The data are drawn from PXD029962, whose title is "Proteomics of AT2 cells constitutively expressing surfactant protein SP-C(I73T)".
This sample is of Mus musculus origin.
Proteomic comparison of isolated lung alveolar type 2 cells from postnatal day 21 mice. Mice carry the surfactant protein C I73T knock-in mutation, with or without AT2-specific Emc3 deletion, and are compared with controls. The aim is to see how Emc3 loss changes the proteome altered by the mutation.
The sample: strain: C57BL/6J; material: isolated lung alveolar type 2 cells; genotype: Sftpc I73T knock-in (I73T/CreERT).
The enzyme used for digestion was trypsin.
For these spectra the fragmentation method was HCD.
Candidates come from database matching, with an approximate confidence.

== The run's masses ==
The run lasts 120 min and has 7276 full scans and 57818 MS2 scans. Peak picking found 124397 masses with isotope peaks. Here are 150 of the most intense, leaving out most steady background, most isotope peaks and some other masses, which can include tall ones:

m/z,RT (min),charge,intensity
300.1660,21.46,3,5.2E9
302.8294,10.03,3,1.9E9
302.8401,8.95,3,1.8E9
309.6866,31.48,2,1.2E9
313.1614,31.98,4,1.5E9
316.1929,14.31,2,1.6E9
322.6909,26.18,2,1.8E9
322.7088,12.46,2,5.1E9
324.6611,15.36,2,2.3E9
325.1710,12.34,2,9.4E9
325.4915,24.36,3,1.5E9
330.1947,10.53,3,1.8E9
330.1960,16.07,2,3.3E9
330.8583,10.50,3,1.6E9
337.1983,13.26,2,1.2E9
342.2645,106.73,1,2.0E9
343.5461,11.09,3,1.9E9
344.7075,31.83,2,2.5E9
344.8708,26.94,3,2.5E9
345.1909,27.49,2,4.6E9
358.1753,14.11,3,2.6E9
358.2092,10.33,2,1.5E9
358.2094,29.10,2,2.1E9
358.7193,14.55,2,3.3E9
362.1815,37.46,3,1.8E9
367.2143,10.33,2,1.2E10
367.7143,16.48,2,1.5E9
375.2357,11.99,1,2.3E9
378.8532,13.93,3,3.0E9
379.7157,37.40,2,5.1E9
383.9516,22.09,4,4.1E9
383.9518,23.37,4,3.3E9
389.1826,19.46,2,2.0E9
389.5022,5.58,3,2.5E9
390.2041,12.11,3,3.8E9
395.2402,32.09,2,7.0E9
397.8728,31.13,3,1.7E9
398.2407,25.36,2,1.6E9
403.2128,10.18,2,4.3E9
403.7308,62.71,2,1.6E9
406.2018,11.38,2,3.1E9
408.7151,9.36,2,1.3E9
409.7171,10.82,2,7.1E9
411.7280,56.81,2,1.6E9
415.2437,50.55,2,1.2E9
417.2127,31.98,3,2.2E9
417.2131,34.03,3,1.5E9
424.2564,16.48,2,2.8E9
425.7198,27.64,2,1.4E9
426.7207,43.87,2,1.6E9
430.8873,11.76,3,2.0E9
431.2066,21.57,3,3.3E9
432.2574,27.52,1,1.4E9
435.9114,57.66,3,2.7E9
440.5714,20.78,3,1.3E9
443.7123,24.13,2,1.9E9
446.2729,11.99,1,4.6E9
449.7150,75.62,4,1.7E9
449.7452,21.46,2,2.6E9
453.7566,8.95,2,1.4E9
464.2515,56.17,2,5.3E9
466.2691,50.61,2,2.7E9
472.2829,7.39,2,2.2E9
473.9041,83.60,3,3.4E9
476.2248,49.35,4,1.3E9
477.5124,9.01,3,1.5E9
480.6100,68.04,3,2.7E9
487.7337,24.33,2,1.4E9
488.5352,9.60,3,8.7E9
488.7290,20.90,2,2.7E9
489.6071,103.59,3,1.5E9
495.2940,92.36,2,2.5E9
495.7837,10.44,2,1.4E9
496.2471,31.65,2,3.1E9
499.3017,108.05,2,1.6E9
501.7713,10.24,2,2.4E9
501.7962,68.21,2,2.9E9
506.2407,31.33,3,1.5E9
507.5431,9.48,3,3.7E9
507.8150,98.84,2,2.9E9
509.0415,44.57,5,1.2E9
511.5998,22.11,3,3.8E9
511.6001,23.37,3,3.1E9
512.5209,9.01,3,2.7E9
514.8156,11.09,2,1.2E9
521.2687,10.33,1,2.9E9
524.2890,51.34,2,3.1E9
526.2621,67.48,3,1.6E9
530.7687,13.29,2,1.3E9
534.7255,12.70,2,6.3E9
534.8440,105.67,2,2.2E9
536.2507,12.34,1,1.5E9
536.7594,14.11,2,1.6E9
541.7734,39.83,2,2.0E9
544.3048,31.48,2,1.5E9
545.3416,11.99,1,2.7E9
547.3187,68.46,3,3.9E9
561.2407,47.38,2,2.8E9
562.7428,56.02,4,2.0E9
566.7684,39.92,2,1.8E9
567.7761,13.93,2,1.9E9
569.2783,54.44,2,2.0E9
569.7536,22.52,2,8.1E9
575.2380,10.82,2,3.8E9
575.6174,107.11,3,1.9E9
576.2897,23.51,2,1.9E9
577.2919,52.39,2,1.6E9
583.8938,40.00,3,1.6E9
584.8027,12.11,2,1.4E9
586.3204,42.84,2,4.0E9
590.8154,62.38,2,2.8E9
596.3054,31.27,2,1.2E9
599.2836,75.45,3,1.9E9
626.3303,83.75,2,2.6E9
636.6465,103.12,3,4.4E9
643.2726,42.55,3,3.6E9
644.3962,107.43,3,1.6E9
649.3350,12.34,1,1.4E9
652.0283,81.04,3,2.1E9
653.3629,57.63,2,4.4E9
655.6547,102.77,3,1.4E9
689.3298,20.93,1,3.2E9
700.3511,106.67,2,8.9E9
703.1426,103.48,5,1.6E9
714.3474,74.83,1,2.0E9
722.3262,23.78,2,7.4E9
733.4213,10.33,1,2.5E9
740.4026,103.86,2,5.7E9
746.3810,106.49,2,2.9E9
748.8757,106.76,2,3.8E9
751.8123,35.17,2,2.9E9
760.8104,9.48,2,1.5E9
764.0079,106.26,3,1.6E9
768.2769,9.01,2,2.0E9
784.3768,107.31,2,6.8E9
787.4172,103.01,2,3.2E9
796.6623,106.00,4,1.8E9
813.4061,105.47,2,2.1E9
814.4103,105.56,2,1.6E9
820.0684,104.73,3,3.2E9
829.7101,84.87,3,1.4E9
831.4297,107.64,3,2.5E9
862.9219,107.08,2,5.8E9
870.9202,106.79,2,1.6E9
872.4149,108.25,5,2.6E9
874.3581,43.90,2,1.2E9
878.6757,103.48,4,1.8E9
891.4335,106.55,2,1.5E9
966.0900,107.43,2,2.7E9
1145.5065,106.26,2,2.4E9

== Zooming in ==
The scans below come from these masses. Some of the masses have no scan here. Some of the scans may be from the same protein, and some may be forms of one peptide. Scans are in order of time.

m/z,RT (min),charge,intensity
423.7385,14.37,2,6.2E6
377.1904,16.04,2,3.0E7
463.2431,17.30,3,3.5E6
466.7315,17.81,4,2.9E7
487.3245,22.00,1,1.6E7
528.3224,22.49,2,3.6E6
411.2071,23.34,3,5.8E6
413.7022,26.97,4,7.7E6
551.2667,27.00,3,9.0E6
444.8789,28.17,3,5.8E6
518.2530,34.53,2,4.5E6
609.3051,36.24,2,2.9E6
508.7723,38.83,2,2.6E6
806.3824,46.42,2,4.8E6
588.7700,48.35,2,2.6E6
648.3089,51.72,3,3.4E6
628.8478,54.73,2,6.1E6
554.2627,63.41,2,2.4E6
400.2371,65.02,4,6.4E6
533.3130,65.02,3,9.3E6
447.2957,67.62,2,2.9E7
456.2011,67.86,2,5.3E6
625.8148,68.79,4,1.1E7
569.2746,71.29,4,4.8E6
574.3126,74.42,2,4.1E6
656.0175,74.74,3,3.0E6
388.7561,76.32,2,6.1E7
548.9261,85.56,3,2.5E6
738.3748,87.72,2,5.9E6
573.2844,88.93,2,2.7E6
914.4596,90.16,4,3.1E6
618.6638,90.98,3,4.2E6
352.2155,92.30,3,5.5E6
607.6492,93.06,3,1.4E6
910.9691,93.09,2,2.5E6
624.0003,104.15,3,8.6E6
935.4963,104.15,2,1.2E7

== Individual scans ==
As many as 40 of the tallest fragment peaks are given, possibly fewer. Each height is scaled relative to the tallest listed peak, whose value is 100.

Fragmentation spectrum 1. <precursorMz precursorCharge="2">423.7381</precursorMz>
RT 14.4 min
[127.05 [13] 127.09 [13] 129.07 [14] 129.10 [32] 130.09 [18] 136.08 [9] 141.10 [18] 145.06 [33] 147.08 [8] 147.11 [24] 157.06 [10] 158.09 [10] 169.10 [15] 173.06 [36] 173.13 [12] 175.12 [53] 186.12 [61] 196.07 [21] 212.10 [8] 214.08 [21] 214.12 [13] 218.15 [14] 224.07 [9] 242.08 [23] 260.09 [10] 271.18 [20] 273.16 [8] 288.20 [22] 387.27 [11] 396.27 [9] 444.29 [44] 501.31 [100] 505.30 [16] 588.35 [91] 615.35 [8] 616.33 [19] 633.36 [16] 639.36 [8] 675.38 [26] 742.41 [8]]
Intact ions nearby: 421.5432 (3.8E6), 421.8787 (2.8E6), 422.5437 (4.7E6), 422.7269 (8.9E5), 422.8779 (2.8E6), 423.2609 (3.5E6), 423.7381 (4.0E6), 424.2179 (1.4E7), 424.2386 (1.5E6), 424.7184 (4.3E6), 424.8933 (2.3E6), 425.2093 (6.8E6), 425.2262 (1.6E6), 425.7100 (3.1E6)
Putative peptide: NVQSSLAK
Confidence: 99%
Identified fragments:
129.10 → y1-H2O
130.09 → y1-NH3
147.11 → y1
186.12 → a2
214.12 → b2
218.15 → y2
505.30 → y5
615.35 → y6-H2O
616.33 → y6-NH3
633.36 → y6
Probable co-eluting peptide: DGSSGGVIR (2+, m/z 424.22): b2 173.06, y1 175.12, b3 260.09, y2 288.20, y3 387.27, y4 444.29, y5 501.31, y6 588.35, y7 675.38

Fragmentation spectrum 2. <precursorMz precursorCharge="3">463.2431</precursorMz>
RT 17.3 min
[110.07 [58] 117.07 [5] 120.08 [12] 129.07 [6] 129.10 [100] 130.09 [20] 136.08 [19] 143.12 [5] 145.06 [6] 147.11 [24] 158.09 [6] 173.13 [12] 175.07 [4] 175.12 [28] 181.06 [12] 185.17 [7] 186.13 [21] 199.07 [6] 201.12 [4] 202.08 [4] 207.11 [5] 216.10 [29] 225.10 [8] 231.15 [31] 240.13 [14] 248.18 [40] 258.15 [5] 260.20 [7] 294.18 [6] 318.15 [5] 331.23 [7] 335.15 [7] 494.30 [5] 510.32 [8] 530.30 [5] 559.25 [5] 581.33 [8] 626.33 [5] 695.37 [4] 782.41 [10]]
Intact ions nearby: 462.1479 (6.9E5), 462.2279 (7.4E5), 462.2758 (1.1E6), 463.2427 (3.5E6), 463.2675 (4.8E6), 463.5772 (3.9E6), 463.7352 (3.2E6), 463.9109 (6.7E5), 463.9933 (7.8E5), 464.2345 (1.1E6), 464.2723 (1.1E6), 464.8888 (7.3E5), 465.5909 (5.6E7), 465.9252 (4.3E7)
Putative peptide: HSLGSSEYPVRR
Confidence: 60%
Identified fragments:
110.07 → Imm-H
136.08 → Imm-Y
158.09 → y1-NH3
175.12 → y1
225.10 → b2
240.13 → internal-SLG-H2O
258.15 → internal-SLG
510.32 → y4-NH3

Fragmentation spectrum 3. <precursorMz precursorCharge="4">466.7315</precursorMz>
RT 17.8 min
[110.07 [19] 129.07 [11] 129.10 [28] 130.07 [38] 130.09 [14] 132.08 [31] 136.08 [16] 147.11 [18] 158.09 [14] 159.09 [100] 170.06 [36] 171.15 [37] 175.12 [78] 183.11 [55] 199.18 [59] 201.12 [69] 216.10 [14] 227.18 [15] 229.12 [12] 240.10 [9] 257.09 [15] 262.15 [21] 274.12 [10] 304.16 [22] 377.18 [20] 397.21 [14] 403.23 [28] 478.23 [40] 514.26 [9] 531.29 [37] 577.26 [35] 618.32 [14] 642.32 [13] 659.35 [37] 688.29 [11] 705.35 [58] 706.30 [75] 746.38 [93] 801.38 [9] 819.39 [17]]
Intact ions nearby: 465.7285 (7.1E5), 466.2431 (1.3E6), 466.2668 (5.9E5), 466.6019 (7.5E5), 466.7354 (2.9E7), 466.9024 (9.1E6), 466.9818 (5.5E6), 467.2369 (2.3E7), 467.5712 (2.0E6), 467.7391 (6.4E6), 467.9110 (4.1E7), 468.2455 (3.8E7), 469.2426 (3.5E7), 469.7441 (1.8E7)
Putative peptide: SQLHHQLEEGQVTSDR
Confidence: 90%
Identified fragments:
110.07 → Imm-H
158.09 → y1-NH3
175.12 → y1
216.10 → b2
377.18 → y3
478.23 → y4
705.35 → y6

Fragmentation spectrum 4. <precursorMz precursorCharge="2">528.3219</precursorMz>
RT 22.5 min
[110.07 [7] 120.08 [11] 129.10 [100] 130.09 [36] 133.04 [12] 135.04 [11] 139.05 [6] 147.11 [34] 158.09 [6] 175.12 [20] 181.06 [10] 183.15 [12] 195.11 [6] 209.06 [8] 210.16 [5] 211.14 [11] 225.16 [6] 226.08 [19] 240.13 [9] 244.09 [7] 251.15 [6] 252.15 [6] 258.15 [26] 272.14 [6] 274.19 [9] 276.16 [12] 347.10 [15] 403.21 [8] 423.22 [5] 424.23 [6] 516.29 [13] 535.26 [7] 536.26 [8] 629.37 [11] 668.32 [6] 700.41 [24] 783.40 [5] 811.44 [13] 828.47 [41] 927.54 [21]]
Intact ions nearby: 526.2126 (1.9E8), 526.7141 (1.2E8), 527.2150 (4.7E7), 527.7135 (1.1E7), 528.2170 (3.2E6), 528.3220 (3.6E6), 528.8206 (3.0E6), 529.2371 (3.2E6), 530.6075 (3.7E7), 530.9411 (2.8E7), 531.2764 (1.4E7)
Putative peptide: KVQALLNNR
Confidence: 99%
Identified fragments:
158.09 → y1-NH3
175.12 → y1
210.16 → b2-H2O
211.14 → b2-NH3
272.14 → y2-NH3
403.21 → y3
516.29 → y4
629.37 → y5
700.41 → y6
811.44 → y7-NH3
828.47 → y7
927.54 → y8

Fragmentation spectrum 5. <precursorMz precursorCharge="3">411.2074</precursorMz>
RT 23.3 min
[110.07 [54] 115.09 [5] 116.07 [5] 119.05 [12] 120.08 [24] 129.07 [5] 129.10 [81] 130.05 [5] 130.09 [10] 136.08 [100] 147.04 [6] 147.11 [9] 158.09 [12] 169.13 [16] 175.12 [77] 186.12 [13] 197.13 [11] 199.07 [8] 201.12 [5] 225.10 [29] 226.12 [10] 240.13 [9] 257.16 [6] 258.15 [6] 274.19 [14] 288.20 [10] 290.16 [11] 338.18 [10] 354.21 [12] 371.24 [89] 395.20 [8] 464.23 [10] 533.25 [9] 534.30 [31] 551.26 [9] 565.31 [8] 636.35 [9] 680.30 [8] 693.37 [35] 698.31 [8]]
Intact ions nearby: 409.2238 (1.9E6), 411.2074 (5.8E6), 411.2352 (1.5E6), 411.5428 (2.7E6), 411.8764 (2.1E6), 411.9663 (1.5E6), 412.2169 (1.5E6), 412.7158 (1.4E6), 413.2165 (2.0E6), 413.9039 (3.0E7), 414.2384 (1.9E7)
Putative peptide: HSLGSSEYPVR
Confidence: 99%
Identified fragments:
110.07 → Imm-H
136.08 → Imm-Y
158.09 → y1-NH3
169.13 → internal-PV-CO
175.12 → y1
186.12 → y3^2
197.13 → internal-PV
201.12 → internal-SL
225.10 → b2
240.13 → internal-SLG-H2O
257.16 → y2-NH3
258.15 → internal-SLG
274.19 → y2
338.18 → b3
354.21 → y3-NH3
371.24 → y3
395.20 → b4
464.23 → b5-H2O
534.30 → y4
551.26 → b6-H2O
680.30 → b7-H2O
698.31 → b7

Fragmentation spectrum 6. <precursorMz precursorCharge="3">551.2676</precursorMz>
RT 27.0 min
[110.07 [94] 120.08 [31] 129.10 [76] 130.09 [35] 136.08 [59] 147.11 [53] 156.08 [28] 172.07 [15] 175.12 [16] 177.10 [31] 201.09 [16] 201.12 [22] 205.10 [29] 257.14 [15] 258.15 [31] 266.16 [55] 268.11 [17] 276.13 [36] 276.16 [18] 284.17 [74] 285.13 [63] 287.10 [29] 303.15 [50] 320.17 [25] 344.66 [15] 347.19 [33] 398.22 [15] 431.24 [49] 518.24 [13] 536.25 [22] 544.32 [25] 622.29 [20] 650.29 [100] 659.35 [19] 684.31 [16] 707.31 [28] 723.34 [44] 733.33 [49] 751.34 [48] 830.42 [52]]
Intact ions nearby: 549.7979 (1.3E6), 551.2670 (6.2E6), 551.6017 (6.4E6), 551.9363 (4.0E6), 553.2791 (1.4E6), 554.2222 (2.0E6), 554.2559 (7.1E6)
Putative peptide: YRESNTAGNDIFHK
Confidence: 99%
Identified fragments:
110.07 → Imm-H
120.08 → Imm-F
129.10 → y1-H2O
130.09 → y1-NH3
136.08 → Imm-Y
147.11 → y1
172.07 → internal-GN
257.14 → internal-FH-CO
266.16 → y2-H2O
284.17 → y2
285.13 → internal-FH
287.10 → internal-GND
303.15 → b2-NH3
320.17 → b2
398.22 → internal-IFH
431.24 → y3
518.24 → b4-H2O
536.25 → b4
544.32 → y4
622.29 → a5
650.29 → b5
659.35 → y5
723.34 → a6
733.33 → b6-H2O
751.34 → b6
830.42 → y7

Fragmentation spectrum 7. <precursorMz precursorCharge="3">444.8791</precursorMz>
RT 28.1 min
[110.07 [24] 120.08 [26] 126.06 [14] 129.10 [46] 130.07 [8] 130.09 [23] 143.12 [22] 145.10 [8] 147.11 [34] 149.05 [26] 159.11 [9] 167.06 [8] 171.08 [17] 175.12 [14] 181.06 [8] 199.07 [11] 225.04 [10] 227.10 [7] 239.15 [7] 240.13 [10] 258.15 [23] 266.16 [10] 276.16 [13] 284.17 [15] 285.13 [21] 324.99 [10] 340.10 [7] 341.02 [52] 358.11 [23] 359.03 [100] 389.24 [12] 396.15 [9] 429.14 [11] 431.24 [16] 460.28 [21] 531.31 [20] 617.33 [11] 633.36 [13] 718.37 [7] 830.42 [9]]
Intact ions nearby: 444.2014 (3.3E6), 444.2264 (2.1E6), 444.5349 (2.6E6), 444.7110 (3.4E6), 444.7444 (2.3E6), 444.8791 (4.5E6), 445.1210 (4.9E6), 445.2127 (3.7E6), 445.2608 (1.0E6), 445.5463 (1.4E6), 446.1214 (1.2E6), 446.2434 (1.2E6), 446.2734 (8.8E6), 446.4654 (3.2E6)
Against scan 6, the neutral mass is about 319.17 Da lighter. Recurring here: scan 6's y1, y2, y3 and y7.
Putative peptide: ESNTAGNDIFHK
Confidence: 90%
Identified fragments:
110.07 → Imm-H
120.08 → Imm-F
129.10 → y1-H2O
130.09 → y1-NH3
147.11 → y1
199.07 → b2-H2O
266.16 → y2-H2O
284.17 → y2
431.24 → y3
830.42 → y7

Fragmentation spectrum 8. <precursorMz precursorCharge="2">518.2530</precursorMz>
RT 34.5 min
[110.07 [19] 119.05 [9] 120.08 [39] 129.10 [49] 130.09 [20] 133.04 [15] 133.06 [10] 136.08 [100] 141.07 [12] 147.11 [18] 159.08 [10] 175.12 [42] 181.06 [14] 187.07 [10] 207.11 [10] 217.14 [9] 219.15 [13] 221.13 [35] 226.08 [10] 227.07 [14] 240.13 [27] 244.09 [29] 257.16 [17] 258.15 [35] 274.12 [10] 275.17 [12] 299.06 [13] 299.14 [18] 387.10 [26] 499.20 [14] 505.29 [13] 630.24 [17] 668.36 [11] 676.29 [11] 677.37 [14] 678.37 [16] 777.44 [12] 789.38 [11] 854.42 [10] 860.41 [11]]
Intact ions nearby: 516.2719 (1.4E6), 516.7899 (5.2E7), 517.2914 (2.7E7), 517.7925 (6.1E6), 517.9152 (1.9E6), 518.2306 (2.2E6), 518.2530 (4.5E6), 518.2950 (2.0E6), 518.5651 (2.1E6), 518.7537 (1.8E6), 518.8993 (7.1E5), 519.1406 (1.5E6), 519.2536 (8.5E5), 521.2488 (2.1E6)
Putative peptide: QDC[Carbamidomethyl]IMIQK
Confidence: 90%
Identified fragments:
129.10 → y1-H2O
130.09 → y1-NH3
133.04 → Imm-C(cam)
147.11 → y1
226.08 → b2-H2O
227.07 → b2-NH3
244.09 → b2
257.16 → y2-H2O
258.15 → y2-NH3
275.17 → y2
387.10 → b3-NH3
499.20 → b4-H2O
630.24 → b5-H2O

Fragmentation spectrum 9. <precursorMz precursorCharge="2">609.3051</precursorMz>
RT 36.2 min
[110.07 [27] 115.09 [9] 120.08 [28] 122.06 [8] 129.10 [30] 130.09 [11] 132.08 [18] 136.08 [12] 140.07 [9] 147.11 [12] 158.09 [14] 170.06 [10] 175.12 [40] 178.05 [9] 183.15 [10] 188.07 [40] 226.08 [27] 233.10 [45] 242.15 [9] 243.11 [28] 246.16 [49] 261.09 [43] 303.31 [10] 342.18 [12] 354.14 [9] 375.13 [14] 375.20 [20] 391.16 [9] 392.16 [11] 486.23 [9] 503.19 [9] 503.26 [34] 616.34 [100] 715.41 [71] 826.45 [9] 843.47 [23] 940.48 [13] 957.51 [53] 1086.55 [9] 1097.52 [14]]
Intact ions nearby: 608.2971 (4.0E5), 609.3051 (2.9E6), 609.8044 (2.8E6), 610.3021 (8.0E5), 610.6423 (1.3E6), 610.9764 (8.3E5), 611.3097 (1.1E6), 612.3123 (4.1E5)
Putative peptide: MENQVLQEAR
Confidence: 99%
Identified fragments:
158.09 → y1-NH3
175.12 → y1
233.10 → a2
242.15 → internal-LQ
243.11 → internal-NQ
246.16 → y2
261.09 → b2
342.18 → internal-NQV
375.13 → b3
375.20 → y3
486.23 → y4-NH3
503.19 → b4
503.26 → y4
616.34 → y5
715.41 → y6
826.45 → y7-NH3
843.47 → y7
940.48 → y8-NH3
957.51 → y8
1086.55 → y9

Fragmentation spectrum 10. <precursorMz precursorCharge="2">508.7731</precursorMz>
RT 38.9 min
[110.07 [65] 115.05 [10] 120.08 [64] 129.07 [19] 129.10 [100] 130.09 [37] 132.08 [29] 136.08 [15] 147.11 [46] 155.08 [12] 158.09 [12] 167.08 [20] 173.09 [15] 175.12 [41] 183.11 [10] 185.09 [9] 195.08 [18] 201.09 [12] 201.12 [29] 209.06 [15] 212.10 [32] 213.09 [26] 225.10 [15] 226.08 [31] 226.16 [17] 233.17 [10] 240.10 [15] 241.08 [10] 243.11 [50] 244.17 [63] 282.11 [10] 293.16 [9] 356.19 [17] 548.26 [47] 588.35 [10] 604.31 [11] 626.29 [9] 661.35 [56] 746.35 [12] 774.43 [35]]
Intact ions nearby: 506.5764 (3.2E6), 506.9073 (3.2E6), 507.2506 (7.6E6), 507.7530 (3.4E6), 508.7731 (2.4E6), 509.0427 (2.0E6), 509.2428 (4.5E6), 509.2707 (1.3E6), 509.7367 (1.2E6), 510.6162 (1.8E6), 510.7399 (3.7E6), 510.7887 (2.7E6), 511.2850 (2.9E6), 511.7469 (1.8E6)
Putative peptide: NQIIGANMR
Confidence: 99%
Identified fragments:
158.09 → y1-NH3
175.12 → y1
225.10 → b2-H2O
226.08 → b2-NH3
243.11 → b2
356.19 → b3
548.26 → y5
661.35 → y6
774.43 → y7

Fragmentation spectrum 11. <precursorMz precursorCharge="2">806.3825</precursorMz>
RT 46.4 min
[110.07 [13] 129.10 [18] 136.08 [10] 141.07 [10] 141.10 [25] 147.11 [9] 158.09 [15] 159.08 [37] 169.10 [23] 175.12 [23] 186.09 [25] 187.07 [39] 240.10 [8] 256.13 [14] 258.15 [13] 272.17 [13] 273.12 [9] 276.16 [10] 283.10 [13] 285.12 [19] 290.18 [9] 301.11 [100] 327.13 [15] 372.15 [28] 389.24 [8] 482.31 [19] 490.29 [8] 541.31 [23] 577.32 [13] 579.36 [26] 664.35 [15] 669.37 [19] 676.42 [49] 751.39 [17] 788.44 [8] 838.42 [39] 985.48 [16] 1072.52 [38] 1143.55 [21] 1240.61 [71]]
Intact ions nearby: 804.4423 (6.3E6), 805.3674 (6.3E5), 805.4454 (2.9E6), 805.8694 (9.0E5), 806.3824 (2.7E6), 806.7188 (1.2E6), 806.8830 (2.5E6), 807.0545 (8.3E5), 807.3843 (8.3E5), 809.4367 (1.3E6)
Putative peptide: DANAPASFSSSSTLEK
Confidence: 99%
Identified fragments:
129.10 → y1-H2O
141.10 → internal-AP-CO
147.11 → y1
158.09 → internal-AN-CO
159.08 → a2
169.10 → internal-AP
186.09 → internal-AN
187.07 → b2
256.13 → internal-PAS
258.15 → y2-H2O
273.12 → a3
276.16 → y2
283.10 → b3-H2O
301.11 → b3
372.15 → b4
389.24 → y3
490.29 → y4
577.32 → y5
664.35 → y6
751.39 → y7
838.42 → y8
985.48 → y9
1072.52 → y10
1143.55 → y11
1240.61 → y12

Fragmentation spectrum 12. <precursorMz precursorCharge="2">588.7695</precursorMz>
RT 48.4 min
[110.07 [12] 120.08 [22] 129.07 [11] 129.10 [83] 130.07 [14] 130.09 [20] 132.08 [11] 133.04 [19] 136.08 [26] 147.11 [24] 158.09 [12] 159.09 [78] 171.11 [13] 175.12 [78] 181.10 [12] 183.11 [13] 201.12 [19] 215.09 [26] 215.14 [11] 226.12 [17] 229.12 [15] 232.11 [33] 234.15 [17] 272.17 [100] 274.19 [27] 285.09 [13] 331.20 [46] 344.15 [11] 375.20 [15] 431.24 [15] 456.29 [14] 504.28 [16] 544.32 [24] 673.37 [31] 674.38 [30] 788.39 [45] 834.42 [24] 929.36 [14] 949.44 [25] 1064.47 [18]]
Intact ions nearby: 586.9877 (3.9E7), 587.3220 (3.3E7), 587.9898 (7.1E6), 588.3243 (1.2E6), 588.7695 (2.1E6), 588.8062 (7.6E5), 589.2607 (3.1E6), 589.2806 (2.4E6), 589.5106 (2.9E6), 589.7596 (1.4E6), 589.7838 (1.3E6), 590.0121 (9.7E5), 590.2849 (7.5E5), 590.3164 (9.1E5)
Putative peptide: DSWDEIQQR
Confidence: 99%
Identified fragments:
158.09 → y1-NH3
159.09 → Imm-W
175.12 → y1
431.24 → y3
544.32 → y4
673.37 → y5
788.39 → y6
Probable co-eluting peptide: LDDC[Carbamidomethyl]GLTEVR (2+, m/z 589.28): b2 229.12, y2 274.19, b3 344.15, y4 504.28, y6 674.38, y7 834.42, y8 949.44, y9 1064.47

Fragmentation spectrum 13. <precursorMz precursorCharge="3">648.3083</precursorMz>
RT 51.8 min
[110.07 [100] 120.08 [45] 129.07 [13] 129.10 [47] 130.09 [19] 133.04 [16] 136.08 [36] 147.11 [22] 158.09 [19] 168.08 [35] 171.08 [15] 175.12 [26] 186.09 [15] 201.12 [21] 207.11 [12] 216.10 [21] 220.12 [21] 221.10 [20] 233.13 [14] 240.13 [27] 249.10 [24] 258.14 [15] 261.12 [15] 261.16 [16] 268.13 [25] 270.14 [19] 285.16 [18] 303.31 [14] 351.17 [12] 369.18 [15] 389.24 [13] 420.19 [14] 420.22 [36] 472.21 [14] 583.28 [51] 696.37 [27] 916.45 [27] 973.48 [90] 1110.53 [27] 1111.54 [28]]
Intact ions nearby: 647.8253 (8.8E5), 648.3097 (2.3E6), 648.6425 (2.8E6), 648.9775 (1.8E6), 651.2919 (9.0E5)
Putative peptide: QGVTSVTC[Carbamidomethyl]HGGYLYSTGR
Confidence: 99%
Identified fragments:
110.07 → Imm-H
133.04 → Imm-C(cam)
136.08 → Imm-Y
158.09 → a2
168.08 → b2-H2O
175.12 → y1
186.09 → b2
201.12 → internal-VT
240.13 → internal-GVT-H2O
258.14 → internal-GVT
268.13 → b3-NH3
285.16 → b3
369.18 → b4-NH3
420.22 → y4
583.28 → y5
696.37 → y6
916.45 → y8
973.48 → y9
1110.53 → y10
1111.54 → y10 isotope

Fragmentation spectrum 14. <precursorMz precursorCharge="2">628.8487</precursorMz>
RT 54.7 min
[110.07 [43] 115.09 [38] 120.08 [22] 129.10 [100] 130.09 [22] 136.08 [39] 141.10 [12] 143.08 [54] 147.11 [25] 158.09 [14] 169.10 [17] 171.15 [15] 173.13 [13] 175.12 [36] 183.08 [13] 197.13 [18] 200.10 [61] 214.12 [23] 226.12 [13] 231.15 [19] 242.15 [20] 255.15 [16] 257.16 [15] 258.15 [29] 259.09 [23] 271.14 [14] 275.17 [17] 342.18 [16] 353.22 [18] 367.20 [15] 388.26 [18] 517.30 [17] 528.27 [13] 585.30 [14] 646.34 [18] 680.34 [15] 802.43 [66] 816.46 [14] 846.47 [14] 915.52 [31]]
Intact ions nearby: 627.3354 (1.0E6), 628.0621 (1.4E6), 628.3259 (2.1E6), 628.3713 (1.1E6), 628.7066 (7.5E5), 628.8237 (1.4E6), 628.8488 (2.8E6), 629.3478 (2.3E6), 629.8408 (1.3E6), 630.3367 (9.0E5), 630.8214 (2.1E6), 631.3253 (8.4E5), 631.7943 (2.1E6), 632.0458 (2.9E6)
Putative peptide: AAAQLGVEELQK
Confidence: 99%
Identified fragments:
115.09 → a2
129.10 → y1-H2O
130.09 → y1-NH3
143.08 → b2
147.11 → y1
214.12 → b3
257.16 → y2-H2O
258.15 → y2-NH3
271.14 → internal-AAQ
275.17 → y2
342.18 → b4
388.26 → y3
517.30 → y4
646.34 → y5
802.43 → y7
915.52 → y8

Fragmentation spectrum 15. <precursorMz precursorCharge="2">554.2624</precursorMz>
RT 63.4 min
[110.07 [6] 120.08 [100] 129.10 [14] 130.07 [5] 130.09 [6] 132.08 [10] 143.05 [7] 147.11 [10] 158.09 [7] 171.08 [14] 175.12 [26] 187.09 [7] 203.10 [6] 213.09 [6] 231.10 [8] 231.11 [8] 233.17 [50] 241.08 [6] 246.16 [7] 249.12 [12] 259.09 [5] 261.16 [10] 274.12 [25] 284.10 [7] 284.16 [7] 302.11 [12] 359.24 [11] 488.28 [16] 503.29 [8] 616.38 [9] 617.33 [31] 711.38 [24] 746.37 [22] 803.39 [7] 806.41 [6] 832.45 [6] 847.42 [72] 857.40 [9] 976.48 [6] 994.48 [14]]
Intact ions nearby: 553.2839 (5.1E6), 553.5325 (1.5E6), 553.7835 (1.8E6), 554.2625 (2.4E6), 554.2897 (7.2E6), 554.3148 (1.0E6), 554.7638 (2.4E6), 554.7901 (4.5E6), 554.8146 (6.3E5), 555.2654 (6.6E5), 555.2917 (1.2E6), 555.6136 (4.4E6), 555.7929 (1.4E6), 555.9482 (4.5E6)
Putative peptide: DWVQETMAK
Confidence: 90%
Identified fragments:
129.10 → y1-H2O
130.09 → y1-NH3
147.11 → y1
274.12 → a2
284.10 → b2-H2O
302.11 → b2
806.41 → y7

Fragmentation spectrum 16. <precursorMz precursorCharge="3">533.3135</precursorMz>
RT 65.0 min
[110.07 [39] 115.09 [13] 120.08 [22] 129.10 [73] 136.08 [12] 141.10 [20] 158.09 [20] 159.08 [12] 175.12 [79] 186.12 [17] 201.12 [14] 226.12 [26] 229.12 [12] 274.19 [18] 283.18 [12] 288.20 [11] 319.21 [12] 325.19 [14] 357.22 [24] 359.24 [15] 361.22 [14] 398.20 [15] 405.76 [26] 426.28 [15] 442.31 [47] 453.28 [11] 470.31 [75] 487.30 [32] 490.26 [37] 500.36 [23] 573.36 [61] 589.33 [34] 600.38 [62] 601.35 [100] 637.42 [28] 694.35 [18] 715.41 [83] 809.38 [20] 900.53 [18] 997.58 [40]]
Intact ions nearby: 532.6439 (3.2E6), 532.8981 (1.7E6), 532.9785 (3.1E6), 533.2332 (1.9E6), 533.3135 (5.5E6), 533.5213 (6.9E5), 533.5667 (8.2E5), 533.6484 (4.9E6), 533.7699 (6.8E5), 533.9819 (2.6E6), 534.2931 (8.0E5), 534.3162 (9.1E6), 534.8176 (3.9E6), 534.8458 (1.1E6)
Putative peptide: RVTIMPK[Carbamidomethyl]DIQLAR
Confidence: 90%
Identified fragments:
120.08 → b2-NH3^2
158.09 → y1-NH3
175.12 → y1
201.12 → internal-VT
229.12 → internal-DI
283.18 → internal-PK[Carbamidomethyl]
357.22 → b3
359.24 → y3
398.20 → internal-PK[Carbamidomethyl]D
442.31 → a4
453.28 → b4-NH3
470.31 → b4
487.30 → y4
573.36 → a5
600.38 → y5
601.35 → b5
715.41 → y6
900.53 → y7
997.58 → y8

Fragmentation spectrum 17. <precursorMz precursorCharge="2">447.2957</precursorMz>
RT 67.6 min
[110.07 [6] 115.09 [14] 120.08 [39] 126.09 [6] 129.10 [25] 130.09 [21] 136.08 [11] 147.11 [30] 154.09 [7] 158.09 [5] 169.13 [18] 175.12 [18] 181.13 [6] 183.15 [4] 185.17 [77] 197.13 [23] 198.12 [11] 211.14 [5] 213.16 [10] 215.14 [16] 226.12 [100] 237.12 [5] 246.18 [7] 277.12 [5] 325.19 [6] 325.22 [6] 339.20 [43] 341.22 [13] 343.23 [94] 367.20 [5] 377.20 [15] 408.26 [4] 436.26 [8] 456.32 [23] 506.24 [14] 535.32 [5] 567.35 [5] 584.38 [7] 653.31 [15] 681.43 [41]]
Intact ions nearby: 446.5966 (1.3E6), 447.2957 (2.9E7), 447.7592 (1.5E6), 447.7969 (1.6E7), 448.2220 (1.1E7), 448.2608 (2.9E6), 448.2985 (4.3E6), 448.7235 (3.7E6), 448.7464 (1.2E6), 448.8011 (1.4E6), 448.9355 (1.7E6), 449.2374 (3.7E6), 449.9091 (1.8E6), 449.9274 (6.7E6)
Putative peptide: VLPQIPVK
Confidence: 95%
Identified fragments:
129.10 → y1-H2O
130.09 → y1-NH3
147.11 → y1
169.13 → internal-PV-CO
183.15 → internal-LP-CO
185.17 → a2
197.13 → internal-PV
198.12 → internal-PQ-CO
211.14 → internal-LP
213.16 → b2
226.12 → internal-PQ
246.18 → y2
325.22 → y3-H2O
339.20 → internal-LPQ
341.22 → y6^2
343.23 → y3
436.26 → internal-PQIP
456.32 → y4
535.32 → internal-PQIPV
567.35 → y5-NH3
584.38 → y5
681.43 → y6

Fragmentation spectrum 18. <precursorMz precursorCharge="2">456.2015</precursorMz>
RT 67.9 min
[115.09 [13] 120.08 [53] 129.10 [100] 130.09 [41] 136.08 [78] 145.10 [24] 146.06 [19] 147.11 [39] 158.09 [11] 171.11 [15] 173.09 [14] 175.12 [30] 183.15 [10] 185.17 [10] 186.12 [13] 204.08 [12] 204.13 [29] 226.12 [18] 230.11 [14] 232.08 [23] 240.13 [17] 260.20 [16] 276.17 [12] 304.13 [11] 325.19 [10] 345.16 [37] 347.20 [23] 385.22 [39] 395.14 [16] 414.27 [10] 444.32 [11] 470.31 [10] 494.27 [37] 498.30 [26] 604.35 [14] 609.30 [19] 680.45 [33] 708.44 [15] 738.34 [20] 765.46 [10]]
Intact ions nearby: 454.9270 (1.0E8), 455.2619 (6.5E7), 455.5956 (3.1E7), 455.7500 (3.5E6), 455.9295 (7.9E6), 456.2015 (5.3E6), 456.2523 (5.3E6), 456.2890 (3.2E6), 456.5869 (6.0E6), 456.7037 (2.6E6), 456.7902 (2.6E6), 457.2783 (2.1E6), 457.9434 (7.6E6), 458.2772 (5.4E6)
Putative peptide: [Acetyl]-MEDFATR
Confidence: 99%
Identified fragments:
120.08 → Imm-F
146.06 → a1
158.09 → y1-NH3
175.12 → y1
276.17 → y2
347.20 → y3
494.27 → y4
609.30 → y5
738.34 → y6

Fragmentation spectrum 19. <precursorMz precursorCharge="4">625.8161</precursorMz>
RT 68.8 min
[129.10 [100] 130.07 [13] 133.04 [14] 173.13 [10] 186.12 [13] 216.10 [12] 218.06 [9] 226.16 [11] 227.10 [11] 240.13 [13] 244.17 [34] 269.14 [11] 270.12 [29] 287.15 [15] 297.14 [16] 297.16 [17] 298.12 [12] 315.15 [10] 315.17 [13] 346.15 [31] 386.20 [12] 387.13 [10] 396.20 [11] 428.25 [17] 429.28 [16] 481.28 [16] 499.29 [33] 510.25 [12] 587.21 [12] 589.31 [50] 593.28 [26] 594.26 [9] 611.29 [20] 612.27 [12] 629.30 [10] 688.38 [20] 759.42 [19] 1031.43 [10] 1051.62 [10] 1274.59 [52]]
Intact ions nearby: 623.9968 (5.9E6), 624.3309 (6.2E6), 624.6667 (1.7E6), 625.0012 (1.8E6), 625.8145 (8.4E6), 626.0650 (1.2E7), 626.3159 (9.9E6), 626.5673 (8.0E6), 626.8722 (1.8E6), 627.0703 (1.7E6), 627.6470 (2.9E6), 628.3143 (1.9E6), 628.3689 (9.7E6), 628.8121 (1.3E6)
Putative peptide: QWVNTVAGEKLPEC[Carbamidomethyl]EAVC[Carbamidomethyl]GKPK
Confidence: 90%
Identified fragments:
129.10 → y1-H2O
133.04 → Imm-C(cam)
226.16 → y2-H2O
244.17 → y2
287.15 → a2
297.14 → b2-H2O
297.16 → internal-VNT-H2O
298.12 → b2-NH3
315.15 → b2
315.17 → internal-VNT
346.15 → internal-C[Carbamidomethyl]GK
386.20 → internal-NTVA
387.13 → internal-PEC[Carbamidomethyl]
396.20 → b3-H2O
428.25 → internal-GEKL
429.28 → y4
510.25 → b4-H2O
587.21 → internal-PEC[Carbamidomethyl]EA
589.31 → y5
611.29 → b5-H2O
612.27 → b5-NH3
629.30 → b5
688.38 → y6
759.42 → y7
1274.59 → y11

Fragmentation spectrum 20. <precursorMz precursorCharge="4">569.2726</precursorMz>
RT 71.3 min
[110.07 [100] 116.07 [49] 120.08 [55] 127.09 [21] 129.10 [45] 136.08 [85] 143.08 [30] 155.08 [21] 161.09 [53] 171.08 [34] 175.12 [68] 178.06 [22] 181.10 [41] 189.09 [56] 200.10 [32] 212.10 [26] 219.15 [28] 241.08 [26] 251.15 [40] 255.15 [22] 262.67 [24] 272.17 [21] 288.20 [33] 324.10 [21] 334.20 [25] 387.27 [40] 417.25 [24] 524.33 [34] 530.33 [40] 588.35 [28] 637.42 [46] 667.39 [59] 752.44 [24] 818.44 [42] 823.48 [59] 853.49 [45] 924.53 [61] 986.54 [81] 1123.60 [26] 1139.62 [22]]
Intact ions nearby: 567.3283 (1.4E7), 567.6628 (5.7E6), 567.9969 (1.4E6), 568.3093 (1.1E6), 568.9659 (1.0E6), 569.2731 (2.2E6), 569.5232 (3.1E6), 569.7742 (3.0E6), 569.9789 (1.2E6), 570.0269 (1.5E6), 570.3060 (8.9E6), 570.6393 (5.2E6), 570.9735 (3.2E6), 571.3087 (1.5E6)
Putative peptide: TSNSTSEESDLHYADIHVLR
Confidence: 99%
Identified fragments:
110.07 → Imm-H
136.08 → Imm-Y
161.09 → a2
171.08 → b2-H2O
175.12 → y1
189.09 → b2
251.15 → internal-LH
262.67 → y4^2
288.20 → y2
387.27 → y3
524.33 → y4
637.42 → y5
752.44 → y6
823.48 → y7
986.54 → y8
1123.60 → y9

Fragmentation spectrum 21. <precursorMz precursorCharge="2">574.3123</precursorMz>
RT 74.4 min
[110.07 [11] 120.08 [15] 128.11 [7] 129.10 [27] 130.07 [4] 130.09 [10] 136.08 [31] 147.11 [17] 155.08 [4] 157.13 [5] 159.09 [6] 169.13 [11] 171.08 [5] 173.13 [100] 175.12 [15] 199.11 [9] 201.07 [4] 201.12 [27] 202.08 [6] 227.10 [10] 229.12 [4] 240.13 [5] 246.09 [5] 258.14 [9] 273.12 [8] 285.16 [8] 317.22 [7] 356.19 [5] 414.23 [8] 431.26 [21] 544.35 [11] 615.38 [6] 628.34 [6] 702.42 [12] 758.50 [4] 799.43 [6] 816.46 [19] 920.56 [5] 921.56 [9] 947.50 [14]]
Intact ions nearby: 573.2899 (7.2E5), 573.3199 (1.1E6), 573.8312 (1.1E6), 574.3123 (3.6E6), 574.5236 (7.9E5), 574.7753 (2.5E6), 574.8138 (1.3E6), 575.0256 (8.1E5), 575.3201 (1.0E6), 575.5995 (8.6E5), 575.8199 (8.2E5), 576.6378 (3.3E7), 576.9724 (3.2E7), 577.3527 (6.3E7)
Putative peptide: SLMNSAINGIK
Confidence: 99%
Identified fragments:
129.10 → y1-H2O
130.09 → y1-NH3
147.11 → y1
173.13 → a2
201.12 → b2
202.08 → internal-NS
246.09 → internal-MN
273.12 → internal-NSA
285.16 → internal-ING
317.22 → y3
356.19 → internal-AING
414.23 → y4-NH3
431.26 → y4
544.35 → y5
615.38 → y6
702.42 → y7
799.43 → y8-NH3
816.46 → y8
947.50 → y9

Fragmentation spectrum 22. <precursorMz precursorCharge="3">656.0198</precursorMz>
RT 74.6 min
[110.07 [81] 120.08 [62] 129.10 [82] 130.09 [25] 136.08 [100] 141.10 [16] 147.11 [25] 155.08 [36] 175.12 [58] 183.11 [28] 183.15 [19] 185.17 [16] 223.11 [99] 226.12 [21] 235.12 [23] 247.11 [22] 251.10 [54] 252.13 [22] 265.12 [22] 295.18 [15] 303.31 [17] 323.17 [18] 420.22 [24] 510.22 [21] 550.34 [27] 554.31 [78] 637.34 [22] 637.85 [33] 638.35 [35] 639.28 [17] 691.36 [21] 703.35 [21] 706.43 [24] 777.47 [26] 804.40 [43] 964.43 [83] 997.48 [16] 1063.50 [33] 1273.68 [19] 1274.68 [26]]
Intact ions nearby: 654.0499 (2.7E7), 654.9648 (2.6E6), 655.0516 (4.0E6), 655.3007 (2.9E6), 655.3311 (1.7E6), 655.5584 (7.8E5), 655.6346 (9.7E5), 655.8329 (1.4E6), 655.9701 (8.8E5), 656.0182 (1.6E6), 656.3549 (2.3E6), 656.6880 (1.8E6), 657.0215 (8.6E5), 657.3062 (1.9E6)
Putative peptide: SSVPPGPAPPLQFHPQGPR
Confidence: 60%
Identified fragments:
110.07 → Imm-H
120.08 → Imm-F
175.12 → y1
226.12 → internal-GPA
252.13 → internal-PPG
323.17 → internal-PGPA
420.22 → internal-PPGPA
554.31 → y5
637.34 → y11^2
637.85 → y11^2 isotope
638.35 → y11^2 2nd isotope
691.36 → y6
1273.68 → y11
1274.68 → y11 isotope

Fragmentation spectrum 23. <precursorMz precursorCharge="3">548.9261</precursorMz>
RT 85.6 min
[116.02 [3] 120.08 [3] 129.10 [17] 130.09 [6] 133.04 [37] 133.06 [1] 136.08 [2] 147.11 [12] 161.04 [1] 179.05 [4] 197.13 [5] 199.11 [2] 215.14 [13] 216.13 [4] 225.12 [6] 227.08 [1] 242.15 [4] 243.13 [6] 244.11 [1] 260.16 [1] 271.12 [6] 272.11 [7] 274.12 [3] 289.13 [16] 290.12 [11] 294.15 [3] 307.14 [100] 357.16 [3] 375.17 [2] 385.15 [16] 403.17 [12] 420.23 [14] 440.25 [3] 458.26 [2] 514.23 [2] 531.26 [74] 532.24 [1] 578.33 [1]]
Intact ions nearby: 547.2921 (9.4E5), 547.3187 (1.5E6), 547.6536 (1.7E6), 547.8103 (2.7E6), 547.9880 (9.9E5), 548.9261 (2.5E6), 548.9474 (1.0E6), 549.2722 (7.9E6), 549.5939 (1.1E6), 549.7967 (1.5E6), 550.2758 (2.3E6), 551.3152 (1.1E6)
Putative peptide: DC[Carbamidomethyl]YEKEIEGLNFK
Confidence: 60%
Identified fragments:
120.08 → Imm-F
129.10 → y1-H2O
130.09 → y1-NH3
133.04 → Imm-C(cam)
136.08 → Imm-Y
147.11 → y1
578.33 → y5

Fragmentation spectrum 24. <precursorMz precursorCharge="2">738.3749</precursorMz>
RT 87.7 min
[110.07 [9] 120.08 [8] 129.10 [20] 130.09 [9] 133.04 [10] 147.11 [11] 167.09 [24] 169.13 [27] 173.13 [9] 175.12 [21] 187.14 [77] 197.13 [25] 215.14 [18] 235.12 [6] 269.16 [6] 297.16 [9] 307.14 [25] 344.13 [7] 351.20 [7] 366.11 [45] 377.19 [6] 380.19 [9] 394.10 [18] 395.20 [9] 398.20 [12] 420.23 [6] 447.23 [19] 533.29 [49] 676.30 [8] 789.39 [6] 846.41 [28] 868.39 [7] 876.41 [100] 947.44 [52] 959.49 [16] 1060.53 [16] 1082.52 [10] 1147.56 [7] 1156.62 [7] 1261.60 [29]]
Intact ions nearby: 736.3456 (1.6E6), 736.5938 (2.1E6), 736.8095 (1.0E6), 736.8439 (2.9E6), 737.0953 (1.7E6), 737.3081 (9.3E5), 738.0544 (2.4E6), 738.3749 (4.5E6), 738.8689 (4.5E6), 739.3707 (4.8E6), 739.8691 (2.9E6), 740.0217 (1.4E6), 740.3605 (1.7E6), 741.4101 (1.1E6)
Putative peptide: TLGGSIAPMDVC[Carbamidomethyl]VR
Confidence: 99%
Identified fragments:
133.04 → Imm-C(cam)
175.12 → y1
187.14 → a2
197.13 → b2-H2O
215.14 → b2
344.13 → internal-PMD
398.20 → b5-H2O
533.29 → y4
876.41 → y7
947.44 → y8
1060.53 → y9
1147.56 → y10
1261.60 → y12

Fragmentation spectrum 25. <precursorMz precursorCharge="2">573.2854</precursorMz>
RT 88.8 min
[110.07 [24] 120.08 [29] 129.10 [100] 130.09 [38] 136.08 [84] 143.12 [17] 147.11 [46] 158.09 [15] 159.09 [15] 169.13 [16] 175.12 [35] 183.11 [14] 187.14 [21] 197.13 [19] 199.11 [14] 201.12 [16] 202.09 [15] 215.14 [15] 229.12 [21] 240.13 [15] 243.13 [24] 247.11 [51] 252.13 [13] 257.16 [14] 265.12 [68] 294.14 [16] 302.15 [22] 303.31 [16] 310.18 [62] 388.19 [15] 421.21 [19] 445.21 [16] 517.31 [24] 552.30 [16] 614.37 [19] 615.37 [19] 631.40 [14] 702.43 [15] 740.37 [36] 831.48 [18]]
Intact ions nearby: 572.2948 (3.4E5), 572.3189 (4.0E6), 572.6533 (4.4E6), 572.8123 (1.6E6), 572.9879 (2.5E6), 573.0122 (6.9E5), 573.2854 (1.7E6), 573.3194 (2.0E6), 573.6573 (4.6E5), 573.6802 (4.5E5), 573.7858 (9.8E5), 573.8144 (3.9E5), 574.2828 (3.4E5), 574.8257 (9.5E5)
Putative peptide: EYLGMLEYK
Confidence: 99%
Identified fragments:
129.10 → y1-H2O
130.09 → y1-NH3
136.08 → Imm-Y
147.11 → y1
265.12 → a2
302.15 → internal-LGM
310.18 → y2
388.19 → b3-H2O
421.21 → y3-H2O
445.21 → b4-H2O
552.30 → y4
740.37 → y6

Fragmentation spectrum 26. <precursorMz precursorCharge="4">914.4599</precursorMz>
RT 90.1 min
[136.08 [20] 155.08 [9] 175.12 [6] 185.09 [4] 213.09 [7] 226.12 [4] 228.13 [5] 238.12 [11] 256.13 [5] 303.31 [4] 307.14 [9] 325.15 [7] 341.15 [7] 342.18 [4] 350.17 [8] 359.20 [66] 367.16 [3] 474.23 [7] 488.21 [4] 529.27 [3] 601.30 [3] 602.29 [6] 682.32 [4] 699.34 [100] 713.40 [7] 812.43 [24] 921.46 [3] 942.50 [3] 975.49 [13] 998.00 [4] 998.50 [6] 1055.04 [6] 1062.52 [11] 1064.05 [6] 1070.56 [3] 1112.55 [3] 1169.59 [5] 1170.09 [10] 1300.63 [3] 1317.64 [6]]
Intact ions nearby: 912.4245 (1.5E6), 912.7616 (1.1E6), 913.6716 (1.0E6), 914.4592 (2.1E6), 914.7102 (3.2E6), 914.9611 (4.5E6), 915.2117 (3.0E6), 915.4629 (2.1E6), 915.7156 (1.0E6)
Putative peptide: KREDAITQQNTIQNEAATLPDPGTSYLPQDPSR
Confidence: 90%
Identified fragments:
136.08 → Imm-Y
155.08 → internal-PG
175.12 → y1
185.09 → internal-PS
213.09 → internal-PD
226.12 → internal-PQ
238.12 → internal-PGT-H2O
256.13 → internal-PGT
341.15 → internal-PQD
342.18 → y3-NH3
350.17 → y6^2
359.20 → y3
367.16 → internal-PDPG
474.23 → y4
529.27 → b4
602.29 → y5
682.32 → y6-NH3
699.34 → y6
713.40 → b6
812.43 → y7
942.50 → b8
975.49 → y8
998.00 → b18-H2O^2
998.50 → b18-NH3^2
1055.04 → b19-NH3^2
1062.52 → y9
1070.56 → b9
1169.59 → b21^2
1170.09 → b21^2 isotope
1317.64 → y12

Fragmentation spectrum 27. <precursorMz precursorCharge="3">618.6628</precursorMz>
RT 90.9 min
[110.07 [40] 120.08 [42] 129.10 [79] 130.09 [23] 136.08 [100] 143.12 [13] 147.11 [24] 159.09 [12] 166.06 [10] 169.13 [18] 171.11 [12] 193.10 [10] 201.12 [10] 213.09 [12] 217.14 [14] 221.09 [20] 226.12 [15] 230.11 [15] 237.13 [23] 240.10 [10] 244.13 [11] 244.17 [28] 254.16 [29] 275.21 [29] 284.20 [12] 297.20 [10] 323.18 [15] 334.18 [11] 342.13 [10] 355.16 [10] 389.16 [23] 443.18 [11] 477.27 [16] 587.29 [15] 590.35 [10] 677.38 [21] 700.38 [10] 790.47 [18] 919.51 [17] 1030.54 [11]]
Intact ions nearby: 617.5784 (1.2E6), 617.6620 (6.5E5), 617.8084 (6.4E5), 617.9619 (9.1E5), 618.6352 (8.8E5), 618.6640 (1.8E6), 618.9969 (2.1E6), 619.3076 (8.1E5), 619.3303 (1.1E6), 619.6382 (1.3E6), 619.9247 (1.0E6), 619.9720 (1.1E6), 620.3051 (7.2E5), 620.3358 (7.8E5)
Putative peptide: YGILMTQQELSLSDKK
Confidence: 99%
Identified fragments:
129.10 → y1-H2O
130.09 → y1-NH3
136.08 → Imm-Y
147.11 → y1
193.10 → a2
221.09 → b2
275.21 → y2
284.20 → internal-GIL
334.18 → b3
477.27 → y4
590.35 → y5
677.38 → y6
790.47 → y7
919.51 → y8
1030.54 → y9-NH3

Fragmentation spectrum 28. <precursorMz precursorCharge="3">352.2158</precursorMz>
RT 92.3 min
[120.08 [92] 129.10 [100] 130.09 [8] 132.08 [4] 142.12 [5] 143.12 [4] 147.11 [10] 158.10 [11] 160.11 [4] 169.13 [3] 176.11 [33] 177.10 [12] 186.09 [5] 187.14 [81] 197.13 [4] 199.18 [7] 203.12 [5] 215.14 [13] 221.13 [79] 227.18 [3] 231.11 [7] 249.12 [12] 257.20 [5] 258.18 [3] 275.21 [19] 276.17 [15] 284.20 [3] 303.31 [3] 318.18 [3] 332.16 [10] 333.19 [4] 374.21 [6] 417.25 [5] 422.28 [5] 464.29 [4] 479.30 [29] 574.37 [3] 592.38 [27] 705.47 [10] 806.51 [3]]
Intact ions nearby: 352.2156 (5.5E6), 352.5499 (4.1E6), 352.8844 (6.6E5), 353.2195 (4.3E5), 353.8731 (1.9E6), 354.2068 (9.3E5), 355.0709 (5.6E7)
Putative peptide: TFTLLGFKK
Confidence: 99%
Identified fragments:
120.08 → Imm-F
129.10 → y1-H2O
130.09 → y1-NH3
147.11 → y1
187.14 → internal-TL-CO
197.13 → internal-TL-H2O
199.18 → internal-LL-CO
215.14 → internal-TL
221.13 → a2
227.18 → internal-LL
231.11 → b2-H2O
249.12 → b2
257.20 → y2-H2O
258.18 → y2-NH3
275.21 → y2
276.17 → internal-FK
284.20 → internal-LLG
318.18 → internal-LGF
332.16 → b3-H2O
333.19 → internal-GFK
422.28 → y3
479.30 → y4
592.38 → y5
705.47 → y6
806.51 → y7

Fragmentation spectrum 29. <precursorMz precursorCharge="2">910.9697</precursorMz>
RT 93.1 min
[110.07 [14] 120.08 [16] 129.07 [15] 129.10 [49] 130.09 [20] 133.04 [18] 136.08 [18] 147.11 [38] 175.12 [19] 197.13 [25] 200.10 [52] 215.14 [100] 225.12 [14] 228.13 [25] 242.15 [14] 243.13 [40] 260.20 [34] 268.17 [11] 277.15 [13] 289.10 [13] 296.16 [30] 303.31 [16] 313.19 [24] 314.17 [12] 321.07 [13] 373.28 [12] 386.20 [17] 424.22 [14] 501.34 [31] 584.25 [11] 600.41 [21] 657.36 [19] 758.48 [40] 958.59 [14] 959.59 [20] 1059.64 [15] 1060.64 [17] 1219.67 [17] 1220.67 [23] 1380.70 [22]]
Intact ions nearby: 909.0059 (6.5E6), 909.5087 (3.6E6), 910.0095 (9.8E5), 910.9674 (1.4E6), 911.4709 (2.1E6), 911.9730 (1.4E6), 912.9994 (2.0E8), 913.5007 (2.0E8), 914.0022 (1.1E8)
Putative peptide: EIAQC[Carbamidomethyl]C[Carbamidomethyl]TSLSAVQIIK
Confidence: 99%
Identified fragments:
129.10 → y1-H2O
130.09 → y1-NH3
133.04 → Imm-C(cam)
147.11 → y1
200.10 → internal-AQ
215.14 → a2
225.12 → b2-H2O
228.13 → internal-VQ
242.15 → internal-QI
243.13 → b2
260.20 → y2
289.10 → internal-QC[Carbamidomethyl]
296.16 → b3-H2O
313.19 → internal-IAQ
314.17 → b3
321.07 → internal-C[Carbamidomethyl]C[Carbamidomethyl]
373.28 → y3
386.20 → internal-SAVQ
424.22 → b4-H2O
501.34 → y4
584.25 → b5-H2O
600.41 → y5
758.48 → y7
958.59 → y9
1059.64 → y10
1060.64 → y10 isotope
1219.67 → y11
1220.67 → y11 isotope

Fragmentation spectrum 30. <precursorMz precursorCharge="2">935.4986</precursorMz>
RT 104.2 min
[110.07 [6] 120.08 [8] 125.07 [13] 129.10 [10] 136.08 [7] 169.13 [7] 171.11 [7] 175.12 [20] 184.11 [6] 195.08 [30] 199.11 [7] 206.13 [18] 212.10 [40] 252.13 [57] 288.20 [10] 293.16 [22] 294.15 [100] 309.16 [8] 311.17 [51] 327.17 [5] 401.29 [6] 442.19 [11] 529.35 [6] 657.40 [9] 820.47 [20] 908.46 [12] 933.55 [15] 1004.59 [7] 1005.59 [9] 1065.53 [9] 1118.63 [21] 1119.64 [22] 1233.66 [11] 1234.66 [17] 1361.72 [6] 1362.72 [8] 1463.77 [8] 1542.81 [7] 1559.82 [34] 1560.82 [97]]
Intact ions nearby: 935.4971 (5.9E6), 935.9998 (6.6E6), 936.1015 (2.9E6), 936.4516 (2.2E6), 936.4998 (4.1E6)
Putative peptide: NPVPTQDNALYQQLLR
Confidence: 99%
Identified fragments:
136.08 → Imm-Y
171.11 → internal-PT-CO
175.12 → y1
184.11 → a2
195.08 → b2-NH3
199.11 → internal-PT
212.10 → b2
288.20 → y2
293.16 → b3-H2O
294.15 → b3-NH3
309.16 → internal-PTQ-H2O
311.17 → b3
327.17 → internal-PTQ
401.29 → y3
442.19 → internal-PTQD
529.35 → y4
657.40 → y5
820.47 → y6
933.55 → y7
1004.59 → y8
1005.59 → y8 isotope
1118.63 → y9
1119.64 → y9 isotope
1233.66 → y10
1361.72 → y11
1362.72 → y11 isotope
1559.82 → y13

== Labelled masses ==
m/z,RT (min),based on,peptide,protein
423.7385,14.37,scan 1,NVQSSLAK,Myo5c
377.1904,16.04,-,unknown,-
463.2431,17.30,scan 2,HSLGSSEYPVRR (uncertain),"Galk1, if the peptide is right"
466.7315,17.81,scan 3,SQLHHQLEEGQVTSDR,Myo5c
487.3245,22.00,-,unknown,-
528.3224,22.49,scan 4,KVQALLNNR,Myo5c
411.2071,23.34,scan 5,HSLGSSEYPVR,Galk1
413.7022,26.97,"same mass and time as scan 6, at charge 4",YRESNTAGNDIFHK,Clic3
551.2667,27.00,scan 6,YRESNTAGNDIFHK,Clic3
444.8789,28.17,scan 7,ESNTAGNDIFHK,Clic3
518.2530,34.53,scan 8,QDC[Carbamidomethyl]IMIQK,Myo5c
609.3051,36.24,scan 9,MENQVLQEAR,Arfgef2
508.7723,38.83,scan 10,NQIIGANMR,Myo5c
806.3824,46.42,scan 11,DANAPASFSSSSTLEK,Pawr
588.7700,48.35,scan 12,DSWDEIQQR,Arfgef2
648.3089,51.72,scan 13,QGVTSVTC[Carbamidomethyl]HGGYLYSTGR,Wdr6
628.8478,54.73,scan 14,AAAQLGVEELQK,Golga2
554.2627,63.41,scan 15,DWVQETMAK,Hp
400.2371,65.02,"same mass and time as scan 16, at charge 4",RVTIMPK[Carbamidomethyl]DIQLAR,H3c1 (or a close relative)
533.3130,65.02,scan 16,RVTIMPK[Carbamidomethyl]DIQLAR,H3c1 (or a close relative)
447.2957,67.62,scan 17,VLPQIPVK,Amdhd2
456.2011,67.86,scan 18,[Acetyl]-MEDFATR,Tmem243
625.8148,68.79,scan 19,QWVNTVAGEKLPEC[Carbamidomethyl]EAVC[Carbamidomethyl]GKPK,Hp
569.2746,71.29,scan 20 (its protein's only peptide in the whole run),TSNSTSEESDLHYADIHVLR,Uncharacterized protein C11orf52 homolog (Q9D8L0) (rests on one peptide)
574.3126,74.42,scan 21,SLMNSAINGIK,Myo5c
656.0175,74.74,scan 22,SSVPPGPAPPLQFHPQGPR (uncertain),"Aoc3, if the peptide is right"
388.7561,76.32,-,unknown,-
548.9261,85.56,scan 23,DC[Carbamidomethyl]YEKEIEGLNFK (uncertain),"Myo5c, if the peptide is right"
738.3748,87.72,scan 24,TLGGSIAPMDVC[Carbamidomethyl]VR,Amdhd2
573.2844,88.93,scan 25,EYLGMLEYK,Myo5c
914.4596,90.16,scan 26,KREDAITQQNTIQNEAATLPDPGTSYLPQDPSR,Pawr
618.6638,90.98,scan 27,YGILMTQQELSLSDKK,Myo5c
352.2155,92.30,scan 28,TFTLLGFKK,Myo5c
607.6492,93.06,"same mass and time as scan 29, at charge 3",EIAQC[Carbamidomethyl]C[Carbamidomethyl]TSLSAVQIIK,Myo5c
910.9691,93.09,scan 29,EIAQC[Carbamidomethyl]C[Carbamidomethyl]TSLSAVQIIK,Myo5c
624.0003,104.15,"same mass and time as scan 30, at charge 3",NPVPTQDNALYQQLLR,Clic3
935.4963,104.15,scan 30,NPVPTQDNALYQQLLR,Clic3

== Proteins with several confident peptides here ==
- Scans 1, 3, 4, 8, 10, 21, 25, 27, 28 and 29: 10 peptides of Unconventional myosin-Va (Myo5c, E9Q1F5). These scans cover residues 230-238, 309-317, 699-714, 758-765, 1041-1056, 1359-1367, 1418-1428, 1621-1628, 1653-1668 and 1690-1698 of its 1742 residues. Scan 23 may belong here too.
- Scans 6, 7 and 30: 3 peptides of Chloride intracellular channel protein 3 (Clic3, Q9D7P7). These scans cover residues 99-112 and 119-134 of its 237 residues.
- Scans 9 and 12: 2 peptides of Brefeldin A-inhibited guanine nucleotide-exchange protein 2 (Arfgef2, A2A5R2). These scans cover residues 197-206 and 1684-1692 of its 1792 residues.
- Scans 11 and 26: 2 peptides of PRKC apoptosis WT1 regulator protein (Pawr, Q925B0). These scans cover residues 181-213 and 248-263 of its 333 residues.
- Scans 15 and 19: 2 peptides of Haptoglobin (Hp, Q61646). These scans cover residues 73-94 and 338-346 of its 347 residues.
- Scans 17 and 24: 2 peptides of N-acetylglucosamine-6-phosphate deacetylase (Amdhd2, Q8JZV7). These scans cover residues 121-128 and 327-340 of its 409 residues.